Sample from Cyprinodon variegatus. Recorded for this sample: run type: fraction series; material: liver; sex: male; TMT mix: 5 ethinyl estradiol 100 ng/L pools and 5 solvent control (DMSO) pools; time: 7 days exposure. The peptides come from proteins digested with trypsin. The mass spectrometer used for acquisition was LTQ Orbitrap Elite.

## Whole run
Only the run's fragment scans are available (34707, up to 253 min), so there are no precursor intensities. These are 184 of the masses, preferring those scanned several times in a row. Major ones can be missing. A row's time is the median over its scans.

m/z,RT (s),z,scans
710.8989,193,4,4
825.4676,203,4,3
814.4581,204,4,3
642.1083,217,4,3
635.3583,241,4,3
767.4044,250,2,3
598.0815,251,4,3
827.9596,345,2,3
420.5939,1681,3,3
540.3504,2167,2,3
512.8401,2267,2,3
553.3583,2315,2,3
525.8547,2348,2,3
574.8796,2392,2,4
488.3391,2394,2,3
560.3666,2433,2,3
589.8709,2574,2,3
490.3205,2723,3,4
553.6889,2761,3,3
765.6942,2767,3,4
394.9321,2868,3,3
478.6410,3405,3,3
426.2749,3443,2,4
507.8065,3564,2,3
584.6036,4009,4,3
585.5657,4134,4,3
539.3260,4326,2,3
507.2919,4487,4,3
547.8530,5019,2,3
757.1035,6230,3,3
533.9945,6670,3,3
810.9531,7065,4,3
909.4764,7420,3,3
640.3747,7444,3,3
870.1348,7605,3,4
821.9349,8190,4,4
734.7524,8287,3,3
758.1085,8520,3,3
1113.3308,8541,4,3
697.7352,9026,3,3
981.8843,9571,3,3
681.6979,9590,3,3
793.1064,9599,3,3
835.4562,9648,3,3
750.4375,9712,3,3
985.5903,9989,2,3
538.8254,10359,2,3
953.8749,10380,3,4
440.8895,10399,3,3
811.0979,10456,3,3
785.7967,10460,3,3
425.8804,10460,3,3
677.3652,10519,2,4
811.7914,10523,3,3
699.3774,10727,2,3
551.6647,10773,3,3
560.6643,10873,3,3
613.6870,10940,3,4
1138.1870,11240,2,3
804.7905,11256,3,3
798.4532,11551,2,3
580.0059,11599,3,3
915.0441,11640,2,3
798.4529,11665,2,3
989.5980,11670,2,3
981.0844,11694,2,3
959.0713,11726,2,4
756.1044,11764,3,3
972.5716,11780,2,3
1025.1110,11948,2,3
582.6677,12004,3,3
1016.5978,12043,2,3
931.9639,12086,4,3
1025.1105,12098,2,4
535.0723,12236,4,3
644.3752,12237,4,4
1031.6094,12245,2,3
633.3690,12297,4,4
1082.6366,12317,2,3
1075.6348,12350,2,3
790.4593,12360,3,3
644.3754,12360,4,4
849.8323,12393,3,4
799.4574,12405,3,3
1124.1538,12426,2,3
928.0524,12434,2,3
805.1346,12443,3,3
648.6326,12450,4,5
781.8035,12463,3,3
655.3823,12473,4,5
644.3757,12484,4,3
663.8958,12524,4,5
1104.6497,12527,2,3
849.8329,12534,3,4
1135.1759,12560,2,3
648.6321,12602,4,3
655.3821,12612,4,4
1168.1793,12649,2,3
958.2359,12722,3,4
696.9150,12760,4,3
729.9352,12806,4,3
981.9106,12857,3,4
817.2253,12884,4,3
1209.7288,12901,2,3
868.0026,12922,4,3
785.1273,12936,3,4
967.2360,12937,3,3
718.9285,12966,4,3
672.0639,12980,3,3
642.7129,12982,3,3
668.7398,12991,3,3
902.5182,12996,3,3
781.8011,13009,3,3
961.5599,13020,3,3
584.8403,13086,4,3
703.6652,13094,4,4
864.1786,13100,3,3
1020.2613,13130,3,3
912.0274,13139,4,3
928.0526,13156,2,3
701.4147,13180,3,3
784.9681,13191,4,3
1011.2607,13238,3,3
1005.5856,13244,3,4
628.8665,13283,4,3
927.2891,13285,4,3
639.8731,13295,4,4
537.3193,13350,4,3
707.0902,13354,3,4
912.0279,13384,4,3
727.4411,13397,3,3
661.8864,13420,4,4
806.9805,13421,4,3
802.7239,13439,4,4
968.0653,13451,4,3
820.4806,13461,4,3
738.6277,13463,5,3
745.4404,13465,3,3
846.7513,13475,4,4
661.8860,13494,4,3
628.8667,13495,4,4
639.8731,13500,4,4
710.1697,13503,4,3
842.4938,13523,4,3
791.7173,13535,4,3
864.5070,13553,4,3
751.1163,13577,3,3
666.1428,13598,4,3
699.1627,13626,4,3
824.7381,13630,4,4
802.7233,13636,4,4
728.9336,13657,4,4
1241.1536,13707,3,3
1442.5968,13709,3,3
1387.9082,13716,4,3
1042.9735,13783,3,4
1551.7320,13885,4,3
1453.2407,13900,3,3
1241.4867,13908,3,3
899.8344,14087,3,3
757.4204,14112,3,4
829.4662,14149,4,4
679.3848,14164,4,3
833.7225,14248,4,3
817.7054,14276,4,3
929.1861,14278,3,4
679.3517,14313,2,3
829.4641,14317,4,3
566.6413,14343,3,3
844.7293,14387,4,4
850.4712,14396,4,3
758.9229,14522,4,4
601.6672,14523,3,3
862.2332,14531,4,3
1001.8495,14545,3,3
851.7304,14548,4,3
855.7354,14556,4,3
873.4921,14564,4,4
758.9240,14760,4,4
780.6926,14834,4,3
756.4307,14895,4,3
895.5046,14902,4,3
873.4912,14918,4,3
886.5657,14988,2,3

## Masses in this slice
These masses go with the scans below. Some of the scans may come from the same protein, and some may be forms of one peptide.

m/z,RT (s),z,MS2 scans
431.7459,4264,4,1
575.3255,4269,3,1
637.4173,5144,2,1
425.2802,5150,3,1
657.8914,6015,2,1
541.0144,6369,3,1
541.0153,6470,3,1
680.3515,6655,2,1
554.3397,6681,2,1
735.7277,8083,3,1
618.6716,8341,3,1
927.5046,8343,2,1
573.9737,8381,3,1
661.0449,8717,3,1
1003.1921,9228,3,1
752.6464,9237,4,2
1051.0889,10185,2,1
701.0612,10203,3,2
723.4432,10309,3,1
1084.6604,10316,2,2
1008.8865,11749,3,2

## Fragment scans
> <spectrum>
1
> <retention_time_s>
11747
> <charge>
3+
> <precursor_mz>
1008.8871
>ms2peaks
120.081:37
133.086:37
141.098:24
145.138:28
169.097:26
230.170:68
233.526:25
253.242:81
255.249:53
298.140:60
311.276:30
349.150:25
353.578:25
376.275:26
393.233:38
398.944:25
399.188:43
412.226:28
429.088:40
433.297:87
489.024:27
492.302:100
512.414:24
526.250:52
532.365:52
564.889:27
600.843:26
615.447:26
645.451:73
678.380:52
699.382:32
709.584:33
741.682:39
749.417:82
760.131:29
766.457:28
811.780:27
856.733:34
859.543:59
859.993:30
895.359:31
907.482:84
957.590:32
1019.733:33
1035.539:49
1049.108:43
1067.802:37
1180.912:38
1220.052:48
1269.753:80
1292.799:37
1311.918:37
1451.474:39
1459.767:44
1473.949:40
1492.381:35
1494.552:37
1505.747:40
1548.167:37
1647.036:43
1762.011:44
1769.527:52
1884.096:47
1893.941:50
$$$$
Annotated peaks: y1 +K(+229.16) 376.275; y2 +G 433.297; y3 +V 532.365; y4 +L 645.451; y6 +DV 859.543; y10 1269.753; b1 +(+229.16)-Y 393.233; b2 +V 492.302; b3 +W 678.380; b4 +A 749.417; b6 +AS 907.482; b8 +AG 1035.539; int PAE 298.140; int FNS 349.150; int TPAE 399.188; int PAEID 526.250; immonium F 120.081; intact tag 230.170
Best match: (+229.16)-YVWAASAGGTFNSITPAEIDVLVGK(+229.16)
Reliability: confident, 99%
From: Profilin (A0A3Q2DDB5)

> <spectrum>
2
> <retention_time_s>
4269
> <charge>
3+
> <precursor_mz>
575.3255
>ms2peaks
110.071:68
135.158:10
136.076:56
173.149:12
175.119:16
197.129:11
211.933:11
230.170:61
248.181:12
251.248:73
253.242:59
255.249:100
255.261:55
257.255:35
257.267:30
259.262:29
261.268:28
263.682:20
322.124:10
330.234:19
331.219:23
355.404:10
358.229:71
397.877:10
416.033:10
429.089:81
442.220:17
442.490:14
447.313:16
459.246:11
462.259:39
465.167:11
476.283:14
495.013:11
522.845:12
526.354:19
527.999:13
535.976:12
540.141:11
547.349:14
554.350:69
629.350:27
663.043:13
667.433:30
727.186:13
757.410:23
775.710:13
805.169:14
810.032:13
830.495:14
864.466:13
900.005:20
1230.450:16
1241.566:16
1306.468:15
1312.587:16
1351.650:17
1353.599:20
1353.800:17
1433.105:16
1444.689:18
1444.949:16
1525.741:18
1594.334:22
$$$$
Annotated peaks: y1 +R 175.119; y3 +HF 459.246; y5 +AV 629.350; y6 +Q 757.410; b1 +(+229.16)-Q 358.229; b3 +PV 554.350; b4 +L 667.433; b5 +Y 830.495; y3-NH3 442.220; a1 330.234; a3 526.354; immonium H 110.071; immonium Y 136.076; intact tag 230.170
Best match: (+229.16)-QPVLYHQAVHFR
Reliability: confident, 99%
From: Zgc:85777 (A0A3Q2GKD6)

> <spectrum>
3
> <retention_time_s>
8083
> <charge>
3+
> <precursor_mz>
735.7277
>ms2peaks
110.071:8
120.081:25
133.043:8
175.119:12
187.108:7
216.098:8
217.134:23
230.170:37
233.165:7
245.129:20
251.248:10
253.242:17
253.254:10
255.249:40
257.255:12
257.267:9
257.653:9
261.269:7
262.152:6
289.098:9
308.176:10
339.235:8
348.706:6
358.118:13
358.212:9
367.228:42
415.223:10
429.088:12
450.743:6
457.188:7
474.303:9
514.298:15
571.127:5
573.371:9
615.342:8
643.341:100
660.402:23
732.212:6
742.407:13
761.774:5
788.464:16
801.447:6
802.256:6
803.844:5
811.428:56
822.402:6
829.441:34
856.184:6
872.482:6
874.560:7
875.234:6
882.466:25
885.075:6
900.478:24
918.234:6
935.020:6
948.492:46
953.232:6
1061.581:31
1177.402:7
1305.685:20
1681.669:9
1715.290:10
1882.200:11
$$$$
Annotated peaks: y1 +R 175.119; y2 +S 262.152; y4 +LV 474.303; y5 +V 573.371; y6 +S 660.402; y7 +Q 788.464; y8 +C(+57.02) 948.492; y9 +I 1061.581; y11 +PF 1305.685; b1 +(+229.16)-H 367.228; b2 +F 514.298; b2²⁺ 257.653; b3 +E 643.341; b4 +V 742.407; b5 +S 829.441; b5²⁺ 415.223; b6 +A 900.478; b6²⁺ 450.743; y2-NH3 245.129; b5-H2O 811.428; b6-H2O 882.466; a1 339.235; a3 615.342; a5 801.447; a6 872.482; int VS 187.108; int QS 216.098; int C(+57.02)Q 289.098; int PFI 358.212; immonium H 110.071; immonium F 120.081; immonium C(cam) 133.043; intact tag 230.170
Best match: (+229.16)-HFEVSAPFIC(+57.02)QSVLVSR
Reliability: confident, 99%
From: Chromosome 11 open reading frame 54 (A0A3Q2CDL4)

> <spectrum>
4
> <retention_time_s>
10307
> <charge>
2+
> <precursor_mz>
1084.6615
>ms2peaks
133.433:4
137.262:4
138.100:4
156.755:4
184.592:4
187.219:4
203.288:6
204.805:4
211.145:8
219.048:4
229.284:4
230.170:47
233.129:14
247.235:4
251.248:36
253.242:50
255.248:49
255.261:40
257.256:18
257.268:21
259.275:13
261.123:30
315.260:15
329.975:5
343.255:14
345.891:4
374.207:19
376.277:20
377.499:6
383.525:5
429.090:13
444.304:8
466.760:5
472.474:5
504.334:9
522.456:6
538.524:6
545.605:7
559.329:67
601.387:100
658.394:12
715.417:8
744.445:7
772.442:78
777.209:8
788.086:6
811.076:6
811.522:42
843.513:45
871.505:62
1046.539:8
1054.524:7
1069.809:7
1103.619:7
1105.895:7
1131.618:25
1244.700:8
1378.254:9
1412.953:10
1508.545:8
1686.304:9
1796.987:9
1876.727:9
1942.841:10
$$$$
Annotated peaks: y1 +K(+229.16) 376.277; y2 +Q 504.334; y3 +P 601.387; y5 +PL 811.522; b1 +(+229.16)-I 343.255; b2 +T 444.304; b3 +D 559.329; b4 +V 658.394; b5 +G 715.417; b6 +G 772.442; b7 +V 871.505; b9 +PY 1131.618; b10 +L 1244.700; a1 315.260; a6 744.445; a7 843.513; int IP 211.145; int PY-CO 233.129; int PY 261.123; int PYL 374.207; intact tag 230.170
Best match: (+229.16)-ITDVGGVPYLIPLPQK(+229.16)
Reliability: confident, 99%
From: Chromosome 11 open reading frame 54 (A0A3Q2CDL4)

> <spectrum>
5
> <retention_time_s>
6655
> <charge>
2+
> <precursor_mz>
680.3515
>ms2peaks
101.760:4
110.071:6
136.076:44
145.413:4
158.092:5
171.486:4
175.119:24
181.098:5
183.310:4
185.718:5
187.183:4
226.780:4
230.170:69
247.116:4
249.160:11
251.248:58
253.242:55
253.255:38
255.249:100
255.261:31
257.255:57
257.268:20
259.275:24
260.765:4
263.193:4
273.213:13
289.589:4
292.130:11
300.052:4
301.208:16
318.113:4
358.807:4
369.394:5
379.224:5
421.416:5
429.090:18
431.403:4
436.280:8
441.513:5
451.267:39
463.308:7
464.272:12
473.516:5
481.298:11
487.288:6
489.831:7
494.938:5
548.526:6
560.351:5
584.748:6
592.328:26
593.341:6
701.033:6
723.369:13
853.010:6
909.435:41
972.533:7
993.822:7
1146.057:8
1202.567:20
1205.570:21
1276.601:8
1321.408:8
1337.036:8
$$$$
Annotated peaks: y1 +R 175.119; y3 +YL 451.267; b1 +(+229.16)-A 301.208; b2 +Y 464.272; b3 +Q 592.328; b4 +M 723.369; b6 +AD 909.435; y1-NH3 158.092; a1 273.213; a2 436.280; int MAD 318.113; immonium Y 136.076; intact tag 230.170
Best match: (+229.16)-AYQMADYLR
Reliability: confident, 98%
From: Profilin (A0A3Q2DDB5)

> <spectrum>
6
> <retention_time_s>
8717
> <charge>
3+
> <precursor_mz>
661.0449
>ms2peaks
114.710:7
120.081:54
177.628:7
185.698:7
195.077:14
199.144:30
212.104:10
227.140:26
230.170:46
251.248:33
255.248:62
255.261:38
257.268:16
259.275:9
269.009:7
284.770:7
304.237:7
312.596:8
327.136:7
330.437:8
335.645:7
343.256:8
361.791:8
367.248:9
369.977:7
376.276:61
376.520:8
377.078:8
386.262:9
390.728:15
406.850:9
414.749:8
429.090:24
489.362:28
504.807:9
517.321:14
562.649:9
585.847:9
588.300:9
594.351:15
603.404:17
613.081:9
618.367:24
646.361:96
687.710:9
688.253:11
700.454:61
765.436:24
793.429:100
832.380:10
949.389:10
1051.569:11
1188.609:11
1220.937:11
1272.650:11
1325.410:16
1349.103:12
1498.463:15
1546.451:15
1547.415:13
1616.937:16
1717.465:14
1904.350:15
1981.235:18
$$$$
Annotated peaks: y1 +K(+229.16) 376.276; y2 +I 489.362; y3 +N 603.404; y4 +P 700.454; b1 +(+229.16)-L 343.256; b3 +SS 517.321; b4 +E 646.361; b5 +F 793.429; a4 618.367; a5 765.436; immonium F 120.081; intact tag 230.170
Best match: (+229.16)-LSSEFIFNNPNIK(+229.16)
Reliability: confident, 99%
From: Iron-sulfur cluster assembly 1 homolog, mitochondrial (A0A3Q2CWW8)

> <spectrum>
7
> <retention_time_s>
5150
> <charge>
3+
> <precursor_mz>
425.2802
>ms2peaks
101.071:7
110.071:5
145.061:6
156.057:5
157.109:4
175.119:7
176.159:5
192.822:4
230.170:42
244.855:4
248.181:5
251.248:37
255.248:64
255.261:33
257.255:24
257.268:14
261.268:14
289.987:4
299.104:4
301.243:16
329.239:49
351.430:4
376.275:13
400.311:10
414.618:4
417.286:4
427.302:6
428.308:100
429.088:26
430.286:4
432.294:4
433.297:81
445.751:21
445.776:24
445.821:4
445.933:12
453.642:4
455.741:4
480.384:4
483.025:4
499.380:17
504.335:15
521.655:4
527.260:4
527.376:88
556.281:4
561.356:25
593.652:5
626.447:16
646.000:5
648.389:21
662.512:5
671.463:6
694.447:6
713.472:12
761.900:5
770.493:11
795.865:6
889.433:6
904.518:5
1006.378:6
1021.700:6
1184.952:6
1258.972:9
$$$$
Annotated peaks: y1 +K(+229.16) 376.275; y2 +G 433.297; y3 +A 504.335; y4 +G 561.356; y5 +S 648.389; b1 +(+229.16)-V 329.239; b2 +V 428.308; b3 +V 527.376; b4 +V 626.447; b5 +S 713.472; b6 +G 770.493; a1 301.243; a2 400.311; a3 499.380; int SG 145.061; intact tag 230.170
Best match: (+229.16)-VVVVSGAGK(+229.16)
Reliability: confident, 99%
From: Delta(3,5)-Delta(2,4)-dienoyl-CoA isomerase, mitochondrial (A0A3Q2EFD2)

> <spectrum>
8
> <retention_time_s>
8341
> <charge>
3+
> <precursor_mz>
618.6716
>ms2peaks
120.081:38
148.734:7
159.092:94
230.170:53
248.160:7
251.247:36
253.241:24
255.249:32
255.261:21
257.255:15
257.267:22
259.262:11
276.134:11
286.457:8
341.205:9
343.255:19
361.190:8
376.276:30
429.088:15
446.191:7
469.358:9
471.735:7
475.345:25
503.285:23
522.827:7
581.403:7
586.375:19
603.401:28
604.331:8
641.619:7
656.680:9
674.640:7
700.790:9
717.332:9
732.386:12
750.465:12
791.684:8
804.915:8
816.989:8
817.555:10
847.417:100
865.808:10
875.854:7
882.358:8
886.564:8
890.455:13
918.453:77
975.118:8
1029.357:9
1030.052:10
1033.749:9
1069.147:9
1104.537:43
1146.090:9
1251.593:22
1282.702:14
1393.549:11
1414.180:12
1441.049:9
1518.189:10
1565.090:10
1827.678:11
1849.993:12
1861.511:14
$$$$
Annotated peaks: y1 +K(+229.16) 376.276; y2 +V 475.345; y3 +Q 603.401; y4 +F 750.465; b1 +(+229.16)-L 343.255; b2 +C(+57.02) 503.285; b3 +T 604.331; b4 +Q 732.386; b5 +D 847.417; b6 +A 918.453; b7 +W 1104.537; b8 +F 1251.593; y3-NH3 586.375; a6 890.455; int FQ 276.134; immonium F 120.081; immonium W 159.092; intact tag 230.170
Best match: (+229.16)-LC(+57.02)TQDAWFQVK(+229.16)
Reliability: confident, 99%
From: Delta(3,5)-Delta(2,4)-dienoyl-CoA isomerase, mitochondrial (A0A3Q2EFD2)

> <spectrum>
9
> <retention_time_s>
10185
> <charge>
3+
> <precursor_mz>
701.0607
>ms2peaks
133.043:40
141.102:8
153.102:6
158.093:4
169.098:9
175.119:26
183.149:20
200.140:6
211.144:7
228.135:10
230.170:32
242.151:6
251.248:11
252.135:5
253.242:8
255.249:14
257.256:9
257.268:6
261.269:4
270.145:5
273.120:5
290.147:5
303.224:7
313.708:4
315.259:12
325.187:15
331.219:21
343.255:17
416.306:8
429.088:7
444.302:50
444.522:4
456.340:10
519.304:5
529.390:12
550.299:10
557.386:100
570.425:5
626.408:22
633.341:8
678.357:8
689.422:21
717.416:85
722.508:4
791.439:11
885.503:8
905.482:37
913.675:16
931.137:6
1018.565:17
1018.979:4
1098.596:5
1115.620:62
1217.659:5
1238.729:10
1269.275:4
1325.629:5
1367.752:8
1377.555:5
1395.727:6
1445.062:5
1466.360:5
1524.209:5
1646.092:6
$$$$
Annotated peaks: y1 +R 175.119; y2 +D 290.147; y4 +FL 550.299; y5 +Q 678.357; y6 +L 791.439; y7 +N 905.482; y8 +I 1018.565; y9 +P 1115.620; b1 +(+229.16)-T 331.219; b2 +L 444.302; b3 +L 557.386; b4 +C(+57.02) 717.416; b6 +PA 885.503; y1-NH3 158.093; y2-NH3 273.120; y9-NH3 1098.596; a1 303.224; a2 416.306; a3 529.390; a4 689.422; int PA-CO 141.102; int PA 169.098; int PI-CO 183.149; int IN-CO 200.140; int PI 211.144; int IN 228.135; int LQ 242.151; int PAT-H2O 252.135; int PAT 270.145; int PIN 325.187; immonium C(cam) 133.043; intact tag 230.170
Best match: (+229.16)-TLLC(+57.02)PATPINLQFLDR
Reliability: confident, 99%
From: Cytochrome P450 family 27 subfamily A member 3 (A0A3Q2EI31)

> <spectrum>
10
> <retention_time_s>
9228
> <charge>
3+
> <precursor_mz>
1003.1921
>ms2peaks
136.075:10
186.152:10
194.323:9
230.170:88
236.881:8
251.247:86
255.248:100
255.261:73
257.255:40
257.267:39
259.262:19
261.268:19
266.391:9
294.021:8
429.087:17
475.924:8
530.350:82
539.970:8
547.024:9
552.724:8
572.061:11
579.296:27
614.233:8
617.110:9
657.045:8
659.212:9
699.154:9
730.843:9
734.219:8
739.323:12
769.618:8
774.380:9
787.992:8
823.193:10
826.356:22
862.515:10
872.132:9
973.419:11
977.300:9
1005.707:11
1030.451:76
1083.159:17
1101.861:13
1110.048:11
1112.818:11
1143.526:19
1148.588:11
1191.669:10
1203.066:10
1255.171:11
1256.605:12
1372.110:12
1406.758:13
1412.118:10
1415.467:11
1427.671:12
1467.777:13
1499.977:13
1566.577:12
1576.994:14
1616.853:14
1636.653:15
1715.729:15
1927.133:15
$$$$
Annotated peaks: y3 +PGK(+229.16) 530.350; y9 1467.777; b3 +(+229.16)-FSD 579.296; b4 +C(+57.02) 739.323; b5 +S 826.356; b6 +F 973.419; b7 +G 1030.451; b8 +L 1143.526; b9 +L 1256.605; b11 +GN 1427.671; immonium Y 136.075; intact tag 230.170
Best match: (+229.16)-FSDC(+57.02)SFGLLGNLYAC(+57.02)EGK(+229.16)PGK(+229.16)
Reliability: confident, 99%
From: Chromosome 11 open reading frame 54 (A0A3Q2CDL4)

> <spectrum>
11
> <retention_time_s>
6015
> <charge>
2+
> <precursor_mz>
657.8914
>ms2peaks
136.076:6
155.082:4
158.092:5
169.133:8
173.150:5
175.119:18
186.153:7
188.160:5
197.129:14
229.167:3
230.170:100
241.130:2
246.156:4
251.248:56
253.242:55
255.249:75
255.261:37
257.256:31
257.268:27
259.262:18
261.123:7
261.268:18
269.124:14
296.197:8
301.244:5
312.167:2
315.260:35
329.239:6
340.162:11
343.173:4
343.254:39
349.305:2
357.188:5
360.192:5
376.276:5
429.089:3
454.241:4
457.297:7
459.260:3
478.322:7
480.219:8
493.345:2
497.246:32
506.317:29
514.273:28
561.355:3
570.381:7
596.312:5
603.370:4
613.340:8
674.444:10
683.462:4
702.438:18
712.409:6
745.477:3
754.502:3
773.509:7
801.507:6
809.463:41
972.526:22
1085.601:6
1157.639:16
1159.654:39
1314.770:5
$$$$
Annotated peaks: y1 +R 175.119; y2 +A 246.156; y5 +PGN 514.273; y6 +V 613.340; y7 +V 712.409; y8 +P 809.463; y9 +Y 972.526; b1 +(+229.16)-L 343.254; b2 +Y 506.317; b3 +P 603.370; b4 +V 702.438; b5 +V 801.507; y1-NH3 158.092; y3-NH3 343.173; y5-NH3 497.246; y6-NH3 596.312; a1 315.260; a2 478.322; a4 674.444; a5 773.509; p 1314.770; int PGN 269.124; int PVV 296.197; int PGNA 340.162; int YPV 360.192; int YPVV 459.260; immonium Y 136.076; intact tag 230.170
Best match: (+229.16)-LYPVVPGNAR
Reliability: confident, 99%
From: Cytochrome P450 family 27 subfamily A member 3 (A0A3Q2EI31)
Further peaks fit a co-eluting peptide: (+229.16)-VQLIAANK(+229.16) (2+, m/z 657.93): y1 376.276; b2 457.297; y3 561.355; b3 570.381; b4 683.462; y5 745.477; b5 754.502

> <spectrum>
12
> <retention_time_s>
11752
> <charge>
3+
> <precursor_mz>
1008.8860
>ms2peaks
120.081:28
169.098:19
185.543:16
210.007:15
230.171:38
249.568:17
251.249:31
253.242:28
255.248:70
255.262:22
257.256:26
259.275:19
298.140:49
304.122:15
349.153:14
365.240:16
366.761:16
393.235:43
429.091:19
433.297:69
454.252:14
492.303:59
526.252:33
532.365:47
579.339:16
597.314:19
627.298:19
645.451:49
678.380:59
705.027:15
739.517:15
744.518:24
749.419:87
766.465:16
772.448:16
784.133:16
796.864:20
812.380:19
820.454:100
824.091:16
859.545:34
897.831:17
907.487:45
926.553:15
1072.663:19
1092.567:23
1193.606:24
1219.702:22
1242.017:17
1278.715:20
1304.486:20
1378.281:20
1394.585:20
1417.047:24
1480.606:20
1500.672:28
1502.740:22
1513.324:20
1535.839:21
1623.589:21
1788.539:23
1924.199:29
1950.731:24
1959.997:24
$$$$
The same precursor as scan 1 and at about the same time. The peaks in common include scan 1's b2, b3, b4, b6, y2, y3, y4 and y6.
Annotated peaks: y2 +GK(+229.16) 433.297; y3 +V 532.365; y4 +L 645.451; y5 +V 744.518; y6 +D 859.545; b1 +(+229.16)-Y 393.235; b2 +V 492.303; b3 +W 678.380; b4 +A 749.419; b5 +A 820.454; b6 +S 907.487; b9 +AGG 1092.567; b10 +T 1193.606; a1 365.240; int PAE 298.140; int FNS 349.153; int PAEID 526.252; immonium F 120.081; intact tag 230.171
Best match: (+229.16)-YVWAASAGGTFNSITPAEIDVLVGK(+229.16)
Reliability: confident, 99%
From: Profilin (A0A3Q2DDB5)

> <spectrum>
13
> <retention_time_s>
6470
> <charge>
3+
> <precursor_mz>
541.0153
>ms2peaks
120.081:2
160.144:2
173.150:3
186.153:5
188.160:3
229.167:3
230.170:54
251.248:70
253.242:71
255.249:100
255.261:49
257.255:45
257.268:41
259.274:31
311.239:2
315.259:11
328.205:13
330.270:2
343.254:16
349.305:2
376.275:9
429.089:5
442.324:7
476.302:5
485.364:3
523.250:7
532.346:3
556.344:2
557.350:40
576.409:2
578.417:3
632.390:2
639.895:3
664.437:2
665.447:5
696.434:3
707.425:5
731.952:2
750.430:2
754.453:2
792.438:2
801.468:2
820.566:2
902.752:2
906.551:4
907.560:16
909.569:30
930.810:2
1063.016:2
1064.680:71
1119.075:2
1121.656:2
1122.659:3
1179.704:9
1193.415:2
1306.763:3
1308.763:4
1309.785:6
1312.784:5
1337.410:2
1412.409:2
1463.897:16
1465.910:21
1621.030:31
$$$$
Annotated peaks: y1 +K(+229.16) 376.275; y3 +SK(+229.16) 820.566; y5 +PF 1064.680; y6 +D 1179.704; y7²⁺ +V 639.895; b1 +(+229.16)-I 343.254; b2 +V 442.324; b3 +D 557.350; b5 +PF 801.468; a1 315.259; p 1621.030; immonium F 120.081; intact tag 230.170
Best match: (+229.16)-IVDPFSK(+229.16)K(+229.16)
Reliability: fairly confident, 95%
From: Small ribosomal subunit protein eS1 (RPS3A, A0A3Q2DBU0)

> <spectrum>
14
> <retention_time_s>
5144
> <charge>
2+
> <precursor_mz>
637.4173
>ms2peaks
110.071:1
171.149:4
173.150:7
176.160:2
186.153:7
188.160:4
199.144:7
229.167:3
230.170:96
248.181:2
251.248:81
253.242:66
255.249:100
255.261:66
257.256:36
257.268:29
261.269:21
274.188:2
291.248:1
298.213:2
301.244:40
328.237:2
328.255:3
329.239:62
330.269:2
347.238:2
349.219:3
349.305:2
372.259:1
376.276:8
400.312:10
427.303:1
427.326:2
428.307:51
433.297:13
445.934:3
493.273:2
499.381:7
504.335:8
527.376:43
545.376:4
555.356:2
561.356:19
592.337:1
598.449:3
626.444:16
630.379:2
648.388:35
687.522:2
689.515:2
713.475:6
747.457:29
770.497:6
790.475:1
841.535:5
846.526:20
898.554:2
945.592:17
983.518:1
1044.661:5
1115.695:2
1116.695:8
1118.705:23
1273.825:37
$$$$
The same neutral mass as scan 7, at another charge and at about the same time. Recurring here: scan 7's b4, b5, b6, y1, y2, y3, y4 and y5.
Annotated peaks: y1 +K(+229.16) 376.276; y2 +G 433.297; y3 +A 504.335; y4 +G 561.356; y5 +S 648.388; y6 +V 747.457; y7 +V 846.526; y8 +V 945.592; b1 +(+229.16)-V 329.239; b2 +V 428.307; b3 +V 527.376; b4 +V 626.444; b5 +S 713.475; b6 +G 770.497; b7 +A 841.535; b8 +G 898.554; y5-H2O 630.379; a1 301.244; a2 400.312; a3 499.381; a4 598.449; p 1273.825; int VVV 298.213; intact tag 230.170
Best match: (+229.16)-VVVVSGAGK(+229.16)
Reliability: confident, 99%
From: Delta(3,5)-Delta(2,4)-dienoyl-CoA isomerase, mitochondrial (A0A3Q2EFD2)

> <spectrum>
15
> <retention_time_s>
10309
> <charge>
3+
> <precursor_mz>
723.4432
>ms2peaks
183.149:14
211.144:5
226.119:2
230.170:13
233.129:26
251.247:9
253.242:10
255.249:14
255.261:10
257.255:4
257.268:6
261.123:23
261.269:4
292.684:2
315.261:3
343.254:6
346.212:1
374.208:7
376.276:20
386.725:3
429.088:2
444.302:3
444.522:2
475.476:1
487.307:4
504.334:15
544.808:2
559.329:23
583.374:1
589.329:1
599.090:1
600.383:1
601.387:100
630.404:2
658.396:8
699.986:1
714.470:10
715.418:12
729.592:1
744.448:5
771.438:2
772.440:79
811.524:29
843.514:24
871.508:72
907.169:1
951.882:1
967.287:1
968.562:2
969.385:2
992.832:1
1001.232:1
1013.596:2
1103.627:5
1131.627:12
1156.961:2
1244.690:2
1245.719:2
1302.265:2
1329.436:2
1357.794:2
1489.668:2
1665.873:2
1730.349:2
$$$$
The same neutral mass as scan 4, at another charge and at about the same time. Shared peaks include that scan's b5, b6, b7, b9, y1, y2, y3 and y5.
Annotated peaks: y1 +K(+229.16) 376.276; y2 +Q 504.334; y3 +P 601.387; y4 +L 714.470; y5 +P 811.524; b1 +(+229.16)-I 343.254; b2 +T 444.302; b3 +D 559.329; b4 +V 658.396; b5 +G 715.418; b6 +G 772.440; b7 +V 871.508; b8 +P 968.562; b9 +Y 1131.627; b11 +LI 1357.794; y2-NH3 487.307; y3-H2O 583.374; y3-NH3²⁺ 292.684; a1 315.261; a4 630.404; a6 744.448; a7 843.514; a9 1103.627; int IP-CO 183.149; int IP 211.144; int PQ 226.119; int PY-CO 233.129; int PY 261.123; int PYL 374.208; intact tag 230.170
Best match: (+229.16)-ITDVGGVPYLIPLPQK(+229.16)
Reliability: confident, 99%
From: Chromosome 11 open reading frame 54 (A0A3Q2CDL4)

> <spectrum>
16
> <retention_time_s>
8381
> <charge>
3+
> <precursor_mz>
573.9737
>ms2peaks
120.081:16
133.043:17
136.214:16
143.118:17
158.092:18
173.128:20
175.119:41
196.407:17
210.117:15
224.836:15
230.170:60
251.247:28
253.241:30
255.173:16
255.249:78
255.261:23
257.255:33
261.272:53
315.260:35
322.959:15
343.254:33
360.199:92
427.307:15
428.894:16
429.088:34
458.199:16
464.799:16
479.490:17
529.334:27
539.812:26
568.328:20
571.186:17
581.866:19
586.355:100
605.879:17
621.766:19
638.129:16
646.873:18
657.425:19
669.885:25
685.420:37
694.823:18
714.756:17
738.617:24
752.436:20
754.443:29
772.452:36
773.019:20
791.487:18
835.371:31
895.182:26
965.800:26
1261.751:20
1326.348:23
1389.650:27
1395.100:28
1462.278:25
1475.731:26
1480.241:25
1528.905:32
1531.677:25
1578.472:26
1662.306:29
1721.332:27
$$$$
Annotated peaks: y1 +R 175.119; y3 +GQ 360.199; y7 835.371; b1 +(+229.16)-L 343.254; b2 +W 529.334; b3 +G 586.355; b4 +V 685.420; b5 +S 772.452; y1-NH3 158.092; y4-NH3 458.199; b5-H2O 754.443; a1 315.260; a4 657.425; immonium C(cam) 133.043; intact tag 230.170
Best match: (+229.16)-LWGVSLC(+57.02)TVDGQR
Reliability: confident, 99%
From: glutaminase (A0A3Q2D8C4)

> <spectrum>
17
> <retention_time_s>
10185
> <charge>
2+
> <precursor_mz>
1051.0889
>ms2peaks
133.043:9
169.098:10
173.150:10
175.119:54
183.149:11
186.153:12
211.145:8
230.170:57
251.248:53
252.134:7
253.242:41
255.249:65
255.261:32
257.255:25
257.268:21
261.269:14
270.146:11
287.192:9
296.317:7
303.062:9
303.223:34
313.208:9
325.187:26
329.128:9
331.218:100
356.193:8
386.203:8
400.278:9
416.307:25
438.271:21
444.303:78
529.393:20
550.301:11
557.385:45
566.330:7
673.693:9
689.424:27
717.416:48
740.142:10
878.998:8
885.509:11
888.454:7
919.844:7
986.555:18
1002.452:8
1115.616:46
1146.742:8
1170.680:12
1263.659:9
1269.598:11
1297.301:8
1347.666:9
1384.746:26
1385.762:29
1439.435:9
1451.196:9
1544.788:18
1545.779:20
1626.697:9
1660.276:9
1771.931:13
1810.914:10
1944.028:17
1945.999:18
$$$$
Same neutral mass as scan 9, at another charge and at about the same time. The peaks in common include scan 9's b1, b2, b3, b4, b6, y1, y4 and y9.
Annotated peaks: y1 +R 175.119; y4 +FLD 550.301; y9 1115.616; y12 +PAT 1384.746; y13 +C(+57.02) 1544.788; b1 +(+229.16)-T 331.218; b2 +L 444.303; b3 +L 557.385; b4 +C(+57.02) 717.416; b6 +PA 885.509; b7 +T 986.555; y3-NH3 386.203; y7-NH3 888.454; a1 303.223; a2 416.307; a3 529.393; a4 689.424; int PA 169.098; int PI-CO 183.149; int PI 211.145; int PAT-H2O 252.134; int PAT 270.146; int PIN 325.187; int C(+57.02)PA 329.128; int NLQ 356.193; int PINL 438.271; int PINLQ 566.330; immonium C(cam) 133.043; intact tag 230.170; y13+i 1545.779
Best match: (+229.16)-TLLC(+57.02)PATPINLQFLDR
Reliability: confident, 99%
From: Cytochrome P450 family 27 subfamily A member 3 (A0A3Q2EI31)

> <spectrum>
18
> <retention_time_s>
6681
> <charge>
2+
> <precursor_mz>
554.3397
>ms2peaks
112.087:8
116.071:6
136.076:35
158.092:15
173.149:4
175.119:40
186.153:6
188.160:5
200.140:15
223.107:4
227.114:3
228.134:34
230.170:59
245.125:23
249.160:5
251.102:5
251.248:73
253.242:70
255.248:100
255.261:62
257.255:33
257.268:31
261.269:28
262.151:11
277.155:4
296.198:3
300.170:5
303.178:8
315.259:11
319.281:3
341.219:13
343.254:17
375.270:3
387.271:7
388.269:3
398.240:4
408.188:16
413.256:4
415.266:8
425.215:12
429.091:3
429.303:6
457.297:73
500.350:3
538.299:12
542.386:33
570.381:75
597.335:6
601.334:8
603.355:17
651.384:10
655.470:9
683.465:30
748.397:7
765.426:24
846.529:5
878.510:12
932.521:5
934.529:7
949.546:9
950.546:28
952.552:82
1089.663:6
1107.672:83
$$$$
Annotated peaks: y1 +R 175.119; y2 +S 262.151; y3 +Y 425.215; y4 +I 538.299; y5 +L 651.384; y6 +N 765.426; b1 +(+229.16)-L 343.254; b2 +N 457.297; b3 +L 570.381; b4 +I 683.465; b5 +Y 846.529; y1-NH3 158.092; y2-NH3 245.125; y3-NH3 408.188; y6-NH3 748.397; a1 315.259; a2 429.303; a3 542.386; a4 655.470; p 1107.672; int NLI 341.219; immonium R-NH3 112.087; immonium Y 136.076; intact tag 230.170
Best match: (+229.16)-LNLIYSR
Reliability: confident, 99%
From: Delta(3,5)-Delta(2,4)-dienoyl-CoA isomerase, mitochondrial (A0A3Q2EFD2)

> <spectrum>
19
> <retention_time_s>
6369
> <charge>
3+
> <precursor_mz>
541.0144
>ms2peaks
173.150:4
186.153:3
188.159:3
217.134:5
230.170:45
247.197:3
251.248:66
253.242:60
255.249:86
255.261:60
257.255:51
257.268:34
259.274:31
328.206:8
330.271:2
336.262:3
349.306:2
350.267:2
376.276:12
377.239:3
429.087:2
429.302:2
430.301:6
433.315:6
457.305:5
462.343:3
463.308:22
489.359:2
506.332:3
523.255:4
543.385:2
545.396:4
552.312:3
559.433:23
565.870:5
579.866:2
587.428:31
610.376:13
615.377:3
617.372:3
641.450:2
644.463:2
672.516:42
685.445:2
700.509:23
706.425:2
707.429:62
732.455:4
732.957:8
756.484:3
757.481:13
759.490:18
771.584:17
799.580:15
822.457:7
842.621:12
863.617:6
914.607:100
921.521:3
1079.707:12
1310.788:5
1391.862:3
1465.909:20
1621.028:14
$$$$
Annotated peaks: y1 +K(+229.16) 376.276; y2 +S 463.308; y3 +F 610.376; y4 +P 707.429; y5 +D 822.457; y6 +V 921.521; b1 +(+229.16)-K(+229.16) 587.428; b2 +I 700.509; b3 +V 799.580; b4 +D 914.607; b5²⁺ +P 506.332; b6²⁺ +F 579.866; a1 559.433; a2 672.516; a3 771.584; p 1621.028; intact tag 230.170
Best match: (+229.16)-K(+229.16)IVDPFSK(+229.16)
Reliability: confident, 99%
From: Small ribosomal subunit protein eS1 (RPS3A, A0A3Q2DBU0)

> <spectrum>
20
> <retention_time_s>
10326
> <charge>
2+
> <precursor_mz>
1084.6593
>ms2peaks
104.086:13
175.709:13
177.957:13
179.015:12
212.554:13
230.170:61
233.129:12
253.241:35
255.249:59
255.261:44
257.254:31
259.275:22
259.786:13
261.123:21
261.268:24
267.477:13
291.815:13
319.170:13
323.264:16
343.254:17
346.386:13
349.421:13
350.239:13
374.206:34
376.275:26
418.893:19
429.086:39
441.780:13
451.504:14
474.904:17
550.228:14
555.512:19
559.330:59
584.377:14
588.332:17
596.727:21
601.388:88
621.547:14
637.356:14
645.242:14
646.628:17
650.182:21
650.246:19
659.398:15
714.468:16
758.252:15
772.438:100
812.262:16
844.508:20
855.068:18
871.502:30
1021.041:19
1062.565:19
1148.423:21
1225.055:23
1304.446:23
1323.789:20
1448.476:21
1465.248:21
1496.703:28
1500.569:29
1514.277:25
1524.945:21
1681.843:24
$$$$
The same neutral mass as scan 15, in a different charge state and at about the same time. The peaks in common include that scan's b1, b3, b6, b7, y1, y3 and y4.
Annotated peaks: y1 +K(+229.16) 376.275; y3 +PQ 601.388; y4 +L 714.468; b1 +(+229.16)-I 343.254; b3 +TD 559.330; b6 +VGG 772.438; b7 +V 871.502; int PYL 374.206; intact tag 230.170
Best match: (+229.16)-ITDVGGVPYLIPLPQK(+229.16)
Reliability: fairly confident, 90%
From: Chromosome 11 open reading frame 54 (A0A3Q2CDL4)

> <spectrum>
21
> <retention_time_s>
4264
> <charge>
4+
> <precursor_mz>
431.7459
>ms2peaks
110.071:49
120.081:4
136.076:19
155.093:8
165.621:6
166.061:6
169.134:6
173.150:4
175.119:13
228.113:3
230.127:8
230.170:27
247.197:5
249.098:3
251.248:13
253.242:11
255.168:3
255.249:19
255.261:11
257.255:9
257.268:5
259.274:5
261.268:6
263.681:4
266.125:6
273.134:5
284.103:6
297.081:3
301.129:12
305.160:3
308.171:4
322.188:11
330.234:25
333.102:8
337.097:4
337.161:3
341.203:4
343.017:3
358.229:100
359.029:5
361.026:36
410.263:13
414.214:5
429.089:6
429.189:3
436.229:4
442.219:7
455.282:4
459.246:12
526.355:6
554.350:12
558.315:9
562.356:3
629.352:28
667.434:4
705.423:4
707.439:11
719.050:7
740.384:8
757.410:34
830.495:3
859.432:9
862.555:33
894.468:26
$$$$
The same neutral mass as scan 2, at another charge and at about the same time. Recurring here: that scan's b1, b3, b4, b5, y1, y3, y5 and y6.
Annotated peaks: y1 +R 175.119; y2 +F 322.188; y3 +H 459.246; y3²⁺ 230.127; y4 +V 558.315; y5 +A 629.352; y6 +Q 757.410; y7 +H 894.468; b1 +(+229.16)-Q 358.229; b2 +P 455.282; b3 +V 554.350; b4 +L 667.434; b5 +Y 830.495; y2-NH3 305.160; y3-NH3 442.219; y6-NH3 740.384; a1 330.234; a3 526.355; int HQ 266.125; int YH-CO 273.134; int YH 301.129; int AVH 308.171; int HQA 337.161; int LYH 414.214; int YHQ 429.189; int HQAV 436.229; immonium H 110.071; immonium F 120.081; immonium Y 136.076; intact tag 230.170
Best match: (+229.16)-QPVLYHQAVHFR
Reliability: confident, 99%
From: Zgc:85777 (A0A3Q2GKD6)

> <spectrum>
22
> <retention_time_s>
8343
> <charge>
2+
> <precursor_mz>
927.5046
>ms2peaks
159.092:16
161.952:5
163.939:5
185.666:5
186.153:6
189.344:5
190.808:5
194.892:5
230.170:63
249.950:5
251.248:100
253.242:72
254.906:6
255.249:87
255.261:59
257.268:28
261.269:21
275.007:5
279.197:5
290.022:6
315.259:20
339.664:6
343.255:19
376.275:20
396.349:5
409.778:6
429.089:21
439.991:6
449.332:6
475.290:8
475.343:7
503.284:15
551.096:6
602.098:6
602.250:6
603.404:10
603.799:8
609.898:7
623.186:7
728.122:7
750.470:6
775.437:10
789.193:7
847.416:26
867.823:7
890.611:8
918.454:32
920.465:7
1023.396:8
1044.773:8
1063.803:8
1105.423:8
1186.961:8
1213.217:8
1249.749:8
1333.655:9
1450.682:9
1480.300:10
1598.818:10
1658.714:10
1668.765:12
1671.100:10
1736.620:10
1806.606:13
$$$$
Same neutral mass as scan 8, at another charge and at about the same time. Recurring here: that scan's b1, b2, b5, b6, y1, y2, y3 and y4.
Annotated peaks: y1 +K(+229.16) 376.275; y2 +V 475.343; y3 +Q 603.404; y4 +F 750.470; b1 +(+229.16)-L 343.255; b2 +C(+57.02) 503.284; b5 +TQD 847.416; b6 +A 918.454; a1 315.259; a2 475.290; immonium W 159.092; intact tag 230.170
Best match: (+229.16)-LC(+57.02)TQDAWFQVK(+229.16)
Reliability: confident, 99%
From: Delta(3,5)-Delta(2,4)-dienoyl-CoA isomerase, mitochondrial (A0A3Q2EFD2)

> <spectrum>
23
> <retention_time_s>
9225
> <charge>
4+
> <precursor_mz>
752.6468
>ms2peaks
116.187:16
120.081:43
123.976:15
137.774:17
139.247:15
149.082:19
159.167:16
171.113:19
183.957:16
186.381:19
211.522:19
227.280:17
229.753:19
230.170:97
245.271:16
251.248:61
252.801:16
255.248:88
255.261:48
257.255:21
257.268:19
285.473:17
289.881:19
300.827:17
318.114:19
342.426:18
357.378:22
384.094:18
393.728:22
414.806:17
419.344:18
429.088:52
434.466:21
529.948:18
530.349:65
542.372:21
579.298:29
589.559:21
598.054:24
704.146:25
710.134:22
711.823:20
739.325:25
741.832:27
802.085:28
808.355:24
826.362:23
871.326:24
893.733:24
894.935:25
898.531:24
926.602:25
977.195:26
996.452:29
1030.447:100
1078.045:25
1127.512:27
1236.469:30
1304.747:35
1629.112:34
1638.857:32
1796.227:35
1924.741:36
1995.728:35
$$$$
Same neutral mass as scan 10, at another charge and at about the same time. Recurring here: scan 10's b3, b4, b5, b7 and y3.
Annotated peaks: y3 +PGK(+229.16) 530.349; y8 1304.747; b3 +(+229.16)-FSD 579.298; b4 +C(+57.02) 739.325; b5 +S 826.362; b7 +FG 1030.447; b5-H2O 808.355; immonium F 120.081; intact tag 230.170
Best match: (+229.16)-FSDC(+57.02)SFGLLGNLYAC(+57.02)EGK(+229.16)PGK(+229.16)
Reliability: fairly confident, 90%
From: Chromosome 11 open reading frame 54 (A0A3Q2CDL4)

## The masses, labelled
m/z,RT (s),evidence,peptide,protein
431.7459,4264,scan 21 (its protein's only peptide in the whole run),(+229.16)-QPVLYHQAVHFR,Zgc:85777 (A0A3Q2GKD6) (rests on one peptide)
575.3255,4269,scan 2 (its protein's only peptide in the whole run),(+229.16)-QPVLYHQAVHFR,Zgc:85777 (A0A3Q2GKD6) (rests on one peptide)
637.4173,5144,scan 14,(+229.16)-VVVVSGAGK(+229.16),"Delta(3,5)-Delta(2,4)-dienoyl-CoA isomerase, mitochondrial (A0A3Q2EFD2)"
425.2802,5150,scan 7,(+229.16)-VVVVSGAGK(+229.16),"Delta(3,5)-Delta(2,4)-dienoyl-CoA isomerase, mitochondrial (A0A3Q2EFD2)"
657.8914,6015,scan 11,(+229.16)-LYPVVPGNAR,Cytochrome P450 family 27 subfamily A member 3 (A0A3Q2EI31)
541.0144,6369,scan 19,(+229.16)-K(+229.16)IVDPFSK(+229.16),RPS3A
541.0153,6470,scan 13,(+229.16)-IVDPFSK(+229.16)K(+229.16),RPS3A
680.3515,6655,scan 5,(+229.16)-AYQMADYLR,Profilin (A0A3Q2DDB5)
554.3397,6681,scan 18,(+229.16)-LNLIYSR,"Delta(3,5)-Delta(2,4)-dienoyl-CoA isomerase, mitochondrial (A0A3Q2EFD2)"
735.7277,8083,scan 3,(+229.16)-HFEVSAPFIC(+57.02)QSVLVSR,Chromosome 11 open reading frame 54 (A0A3Q2CDL4)
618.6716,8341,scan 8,(+229.16)-LC(+57.02)TQDAWFQVK(+229.16),"Delta(3,5)-Delta(2,4)-dienoyl-CoA isomerase, mitochondrial (A0A3Q2EFD2)"
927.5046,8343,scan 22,(+229.16)-LC(+57.02)TQDAWFQVK(+229.16),"Delta(3,5)-Delta(2,4)-dienoyl-CoA isomerase, mitochondrial (A0A3Q2EFD2)"
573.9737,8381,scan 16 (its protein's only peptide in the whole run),(+229.16)-LWGVSLC(+57.02)TVDGQR,glutaminase (A0A3Q2D8C4) (rests on one peptide)
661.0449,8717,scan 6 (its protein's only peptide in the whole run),(+229.16)-LSSEFIFNNPNIK(+229.16),"Iron-sulfur cluster assembly 1 homolog, mitochondrial (A0A3Q2CWW8) (rests on one peptide)"
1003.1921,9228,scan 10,(+229.16)-FSDC(+57.02)SFGLLGNLYAC(+57.02)EGK(+229.16)PGK(+229.16),Chromosome 11 open reading frame 54 (A0A3Q2CDL4)
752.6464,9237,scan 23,(+229.16)-FSDC(+57.02)SFGLLGNLYAC(+57.02)EGK(+229.16)PGK(+229.16),Chromosome 11 open reading frame 54 (A0A3Q2CDL4)
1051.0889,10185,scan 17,(+229.16)-TLLC(+57.02)PATPINLQFLDR,Cytochrome P450 family 27 subfamily A member 3 (A0A3Q2EI31)
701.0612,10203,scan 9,(+229.16)-TLLC(+57.02)PATPINLQFLDR,Cytochrome P450 family 27 subfamily A member 3 (A0A3Q2EI31)
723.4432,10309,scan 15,(+229.16)-ITDVGGVPYLIPLPQK(+229.16),Chromosome 11 open reading frame 54 (A0A3Q2CDL4)
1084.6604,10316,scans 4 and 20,(+229.16)-ITDVGGVPYLIPLPQK(+229.16),Chromosome 11 open reading frame 54 (A0A3Q2CDL4)
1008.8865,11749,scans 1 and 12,(+229.16)-YVWAASAGGTFNSITPAEIDVLVGK(+229.16),Profilin (A0A3Q2DDB5)

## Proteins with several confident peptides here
- Scans 1, 5 and 12: 2 peptides of Profilin (A0A3Q2DDB5). These scans cover residues 29-53 and 127-135 of its 139 residues.
- Scans 3, 4, 10, 15, 20 and 23: 3 peptides of Chromosome 11 open reading frame 54 (A0A3Q2CDL4). These scans cover residues 108-123, 198-218 and 289-305 of its 364 residues.
- Scans 7, 8, 14, 18 and 22: 3 peptides of Delta(3,5)-Delta(2,4)-dienoyl-CoA isomerase, mitochondrial (A0A3Q2EFD2). These scans cover residues 86-94, 168-178 and 259-265 of its 310 residues.
- Scans 9, 11 and 17: 2 peptides of Cytochrome P450 family 27 subfamily A member 3 (A0A3Q2EI31). These scans cover residues 390-399 and 507-522 of its 533 residues.
- Scans 13 and 19: 2 peptides of Small ribosomal subunit protein eS1 (RPS3A, A0A3Q2DBU0). These scans cover residues 20-28 of its 266 residues.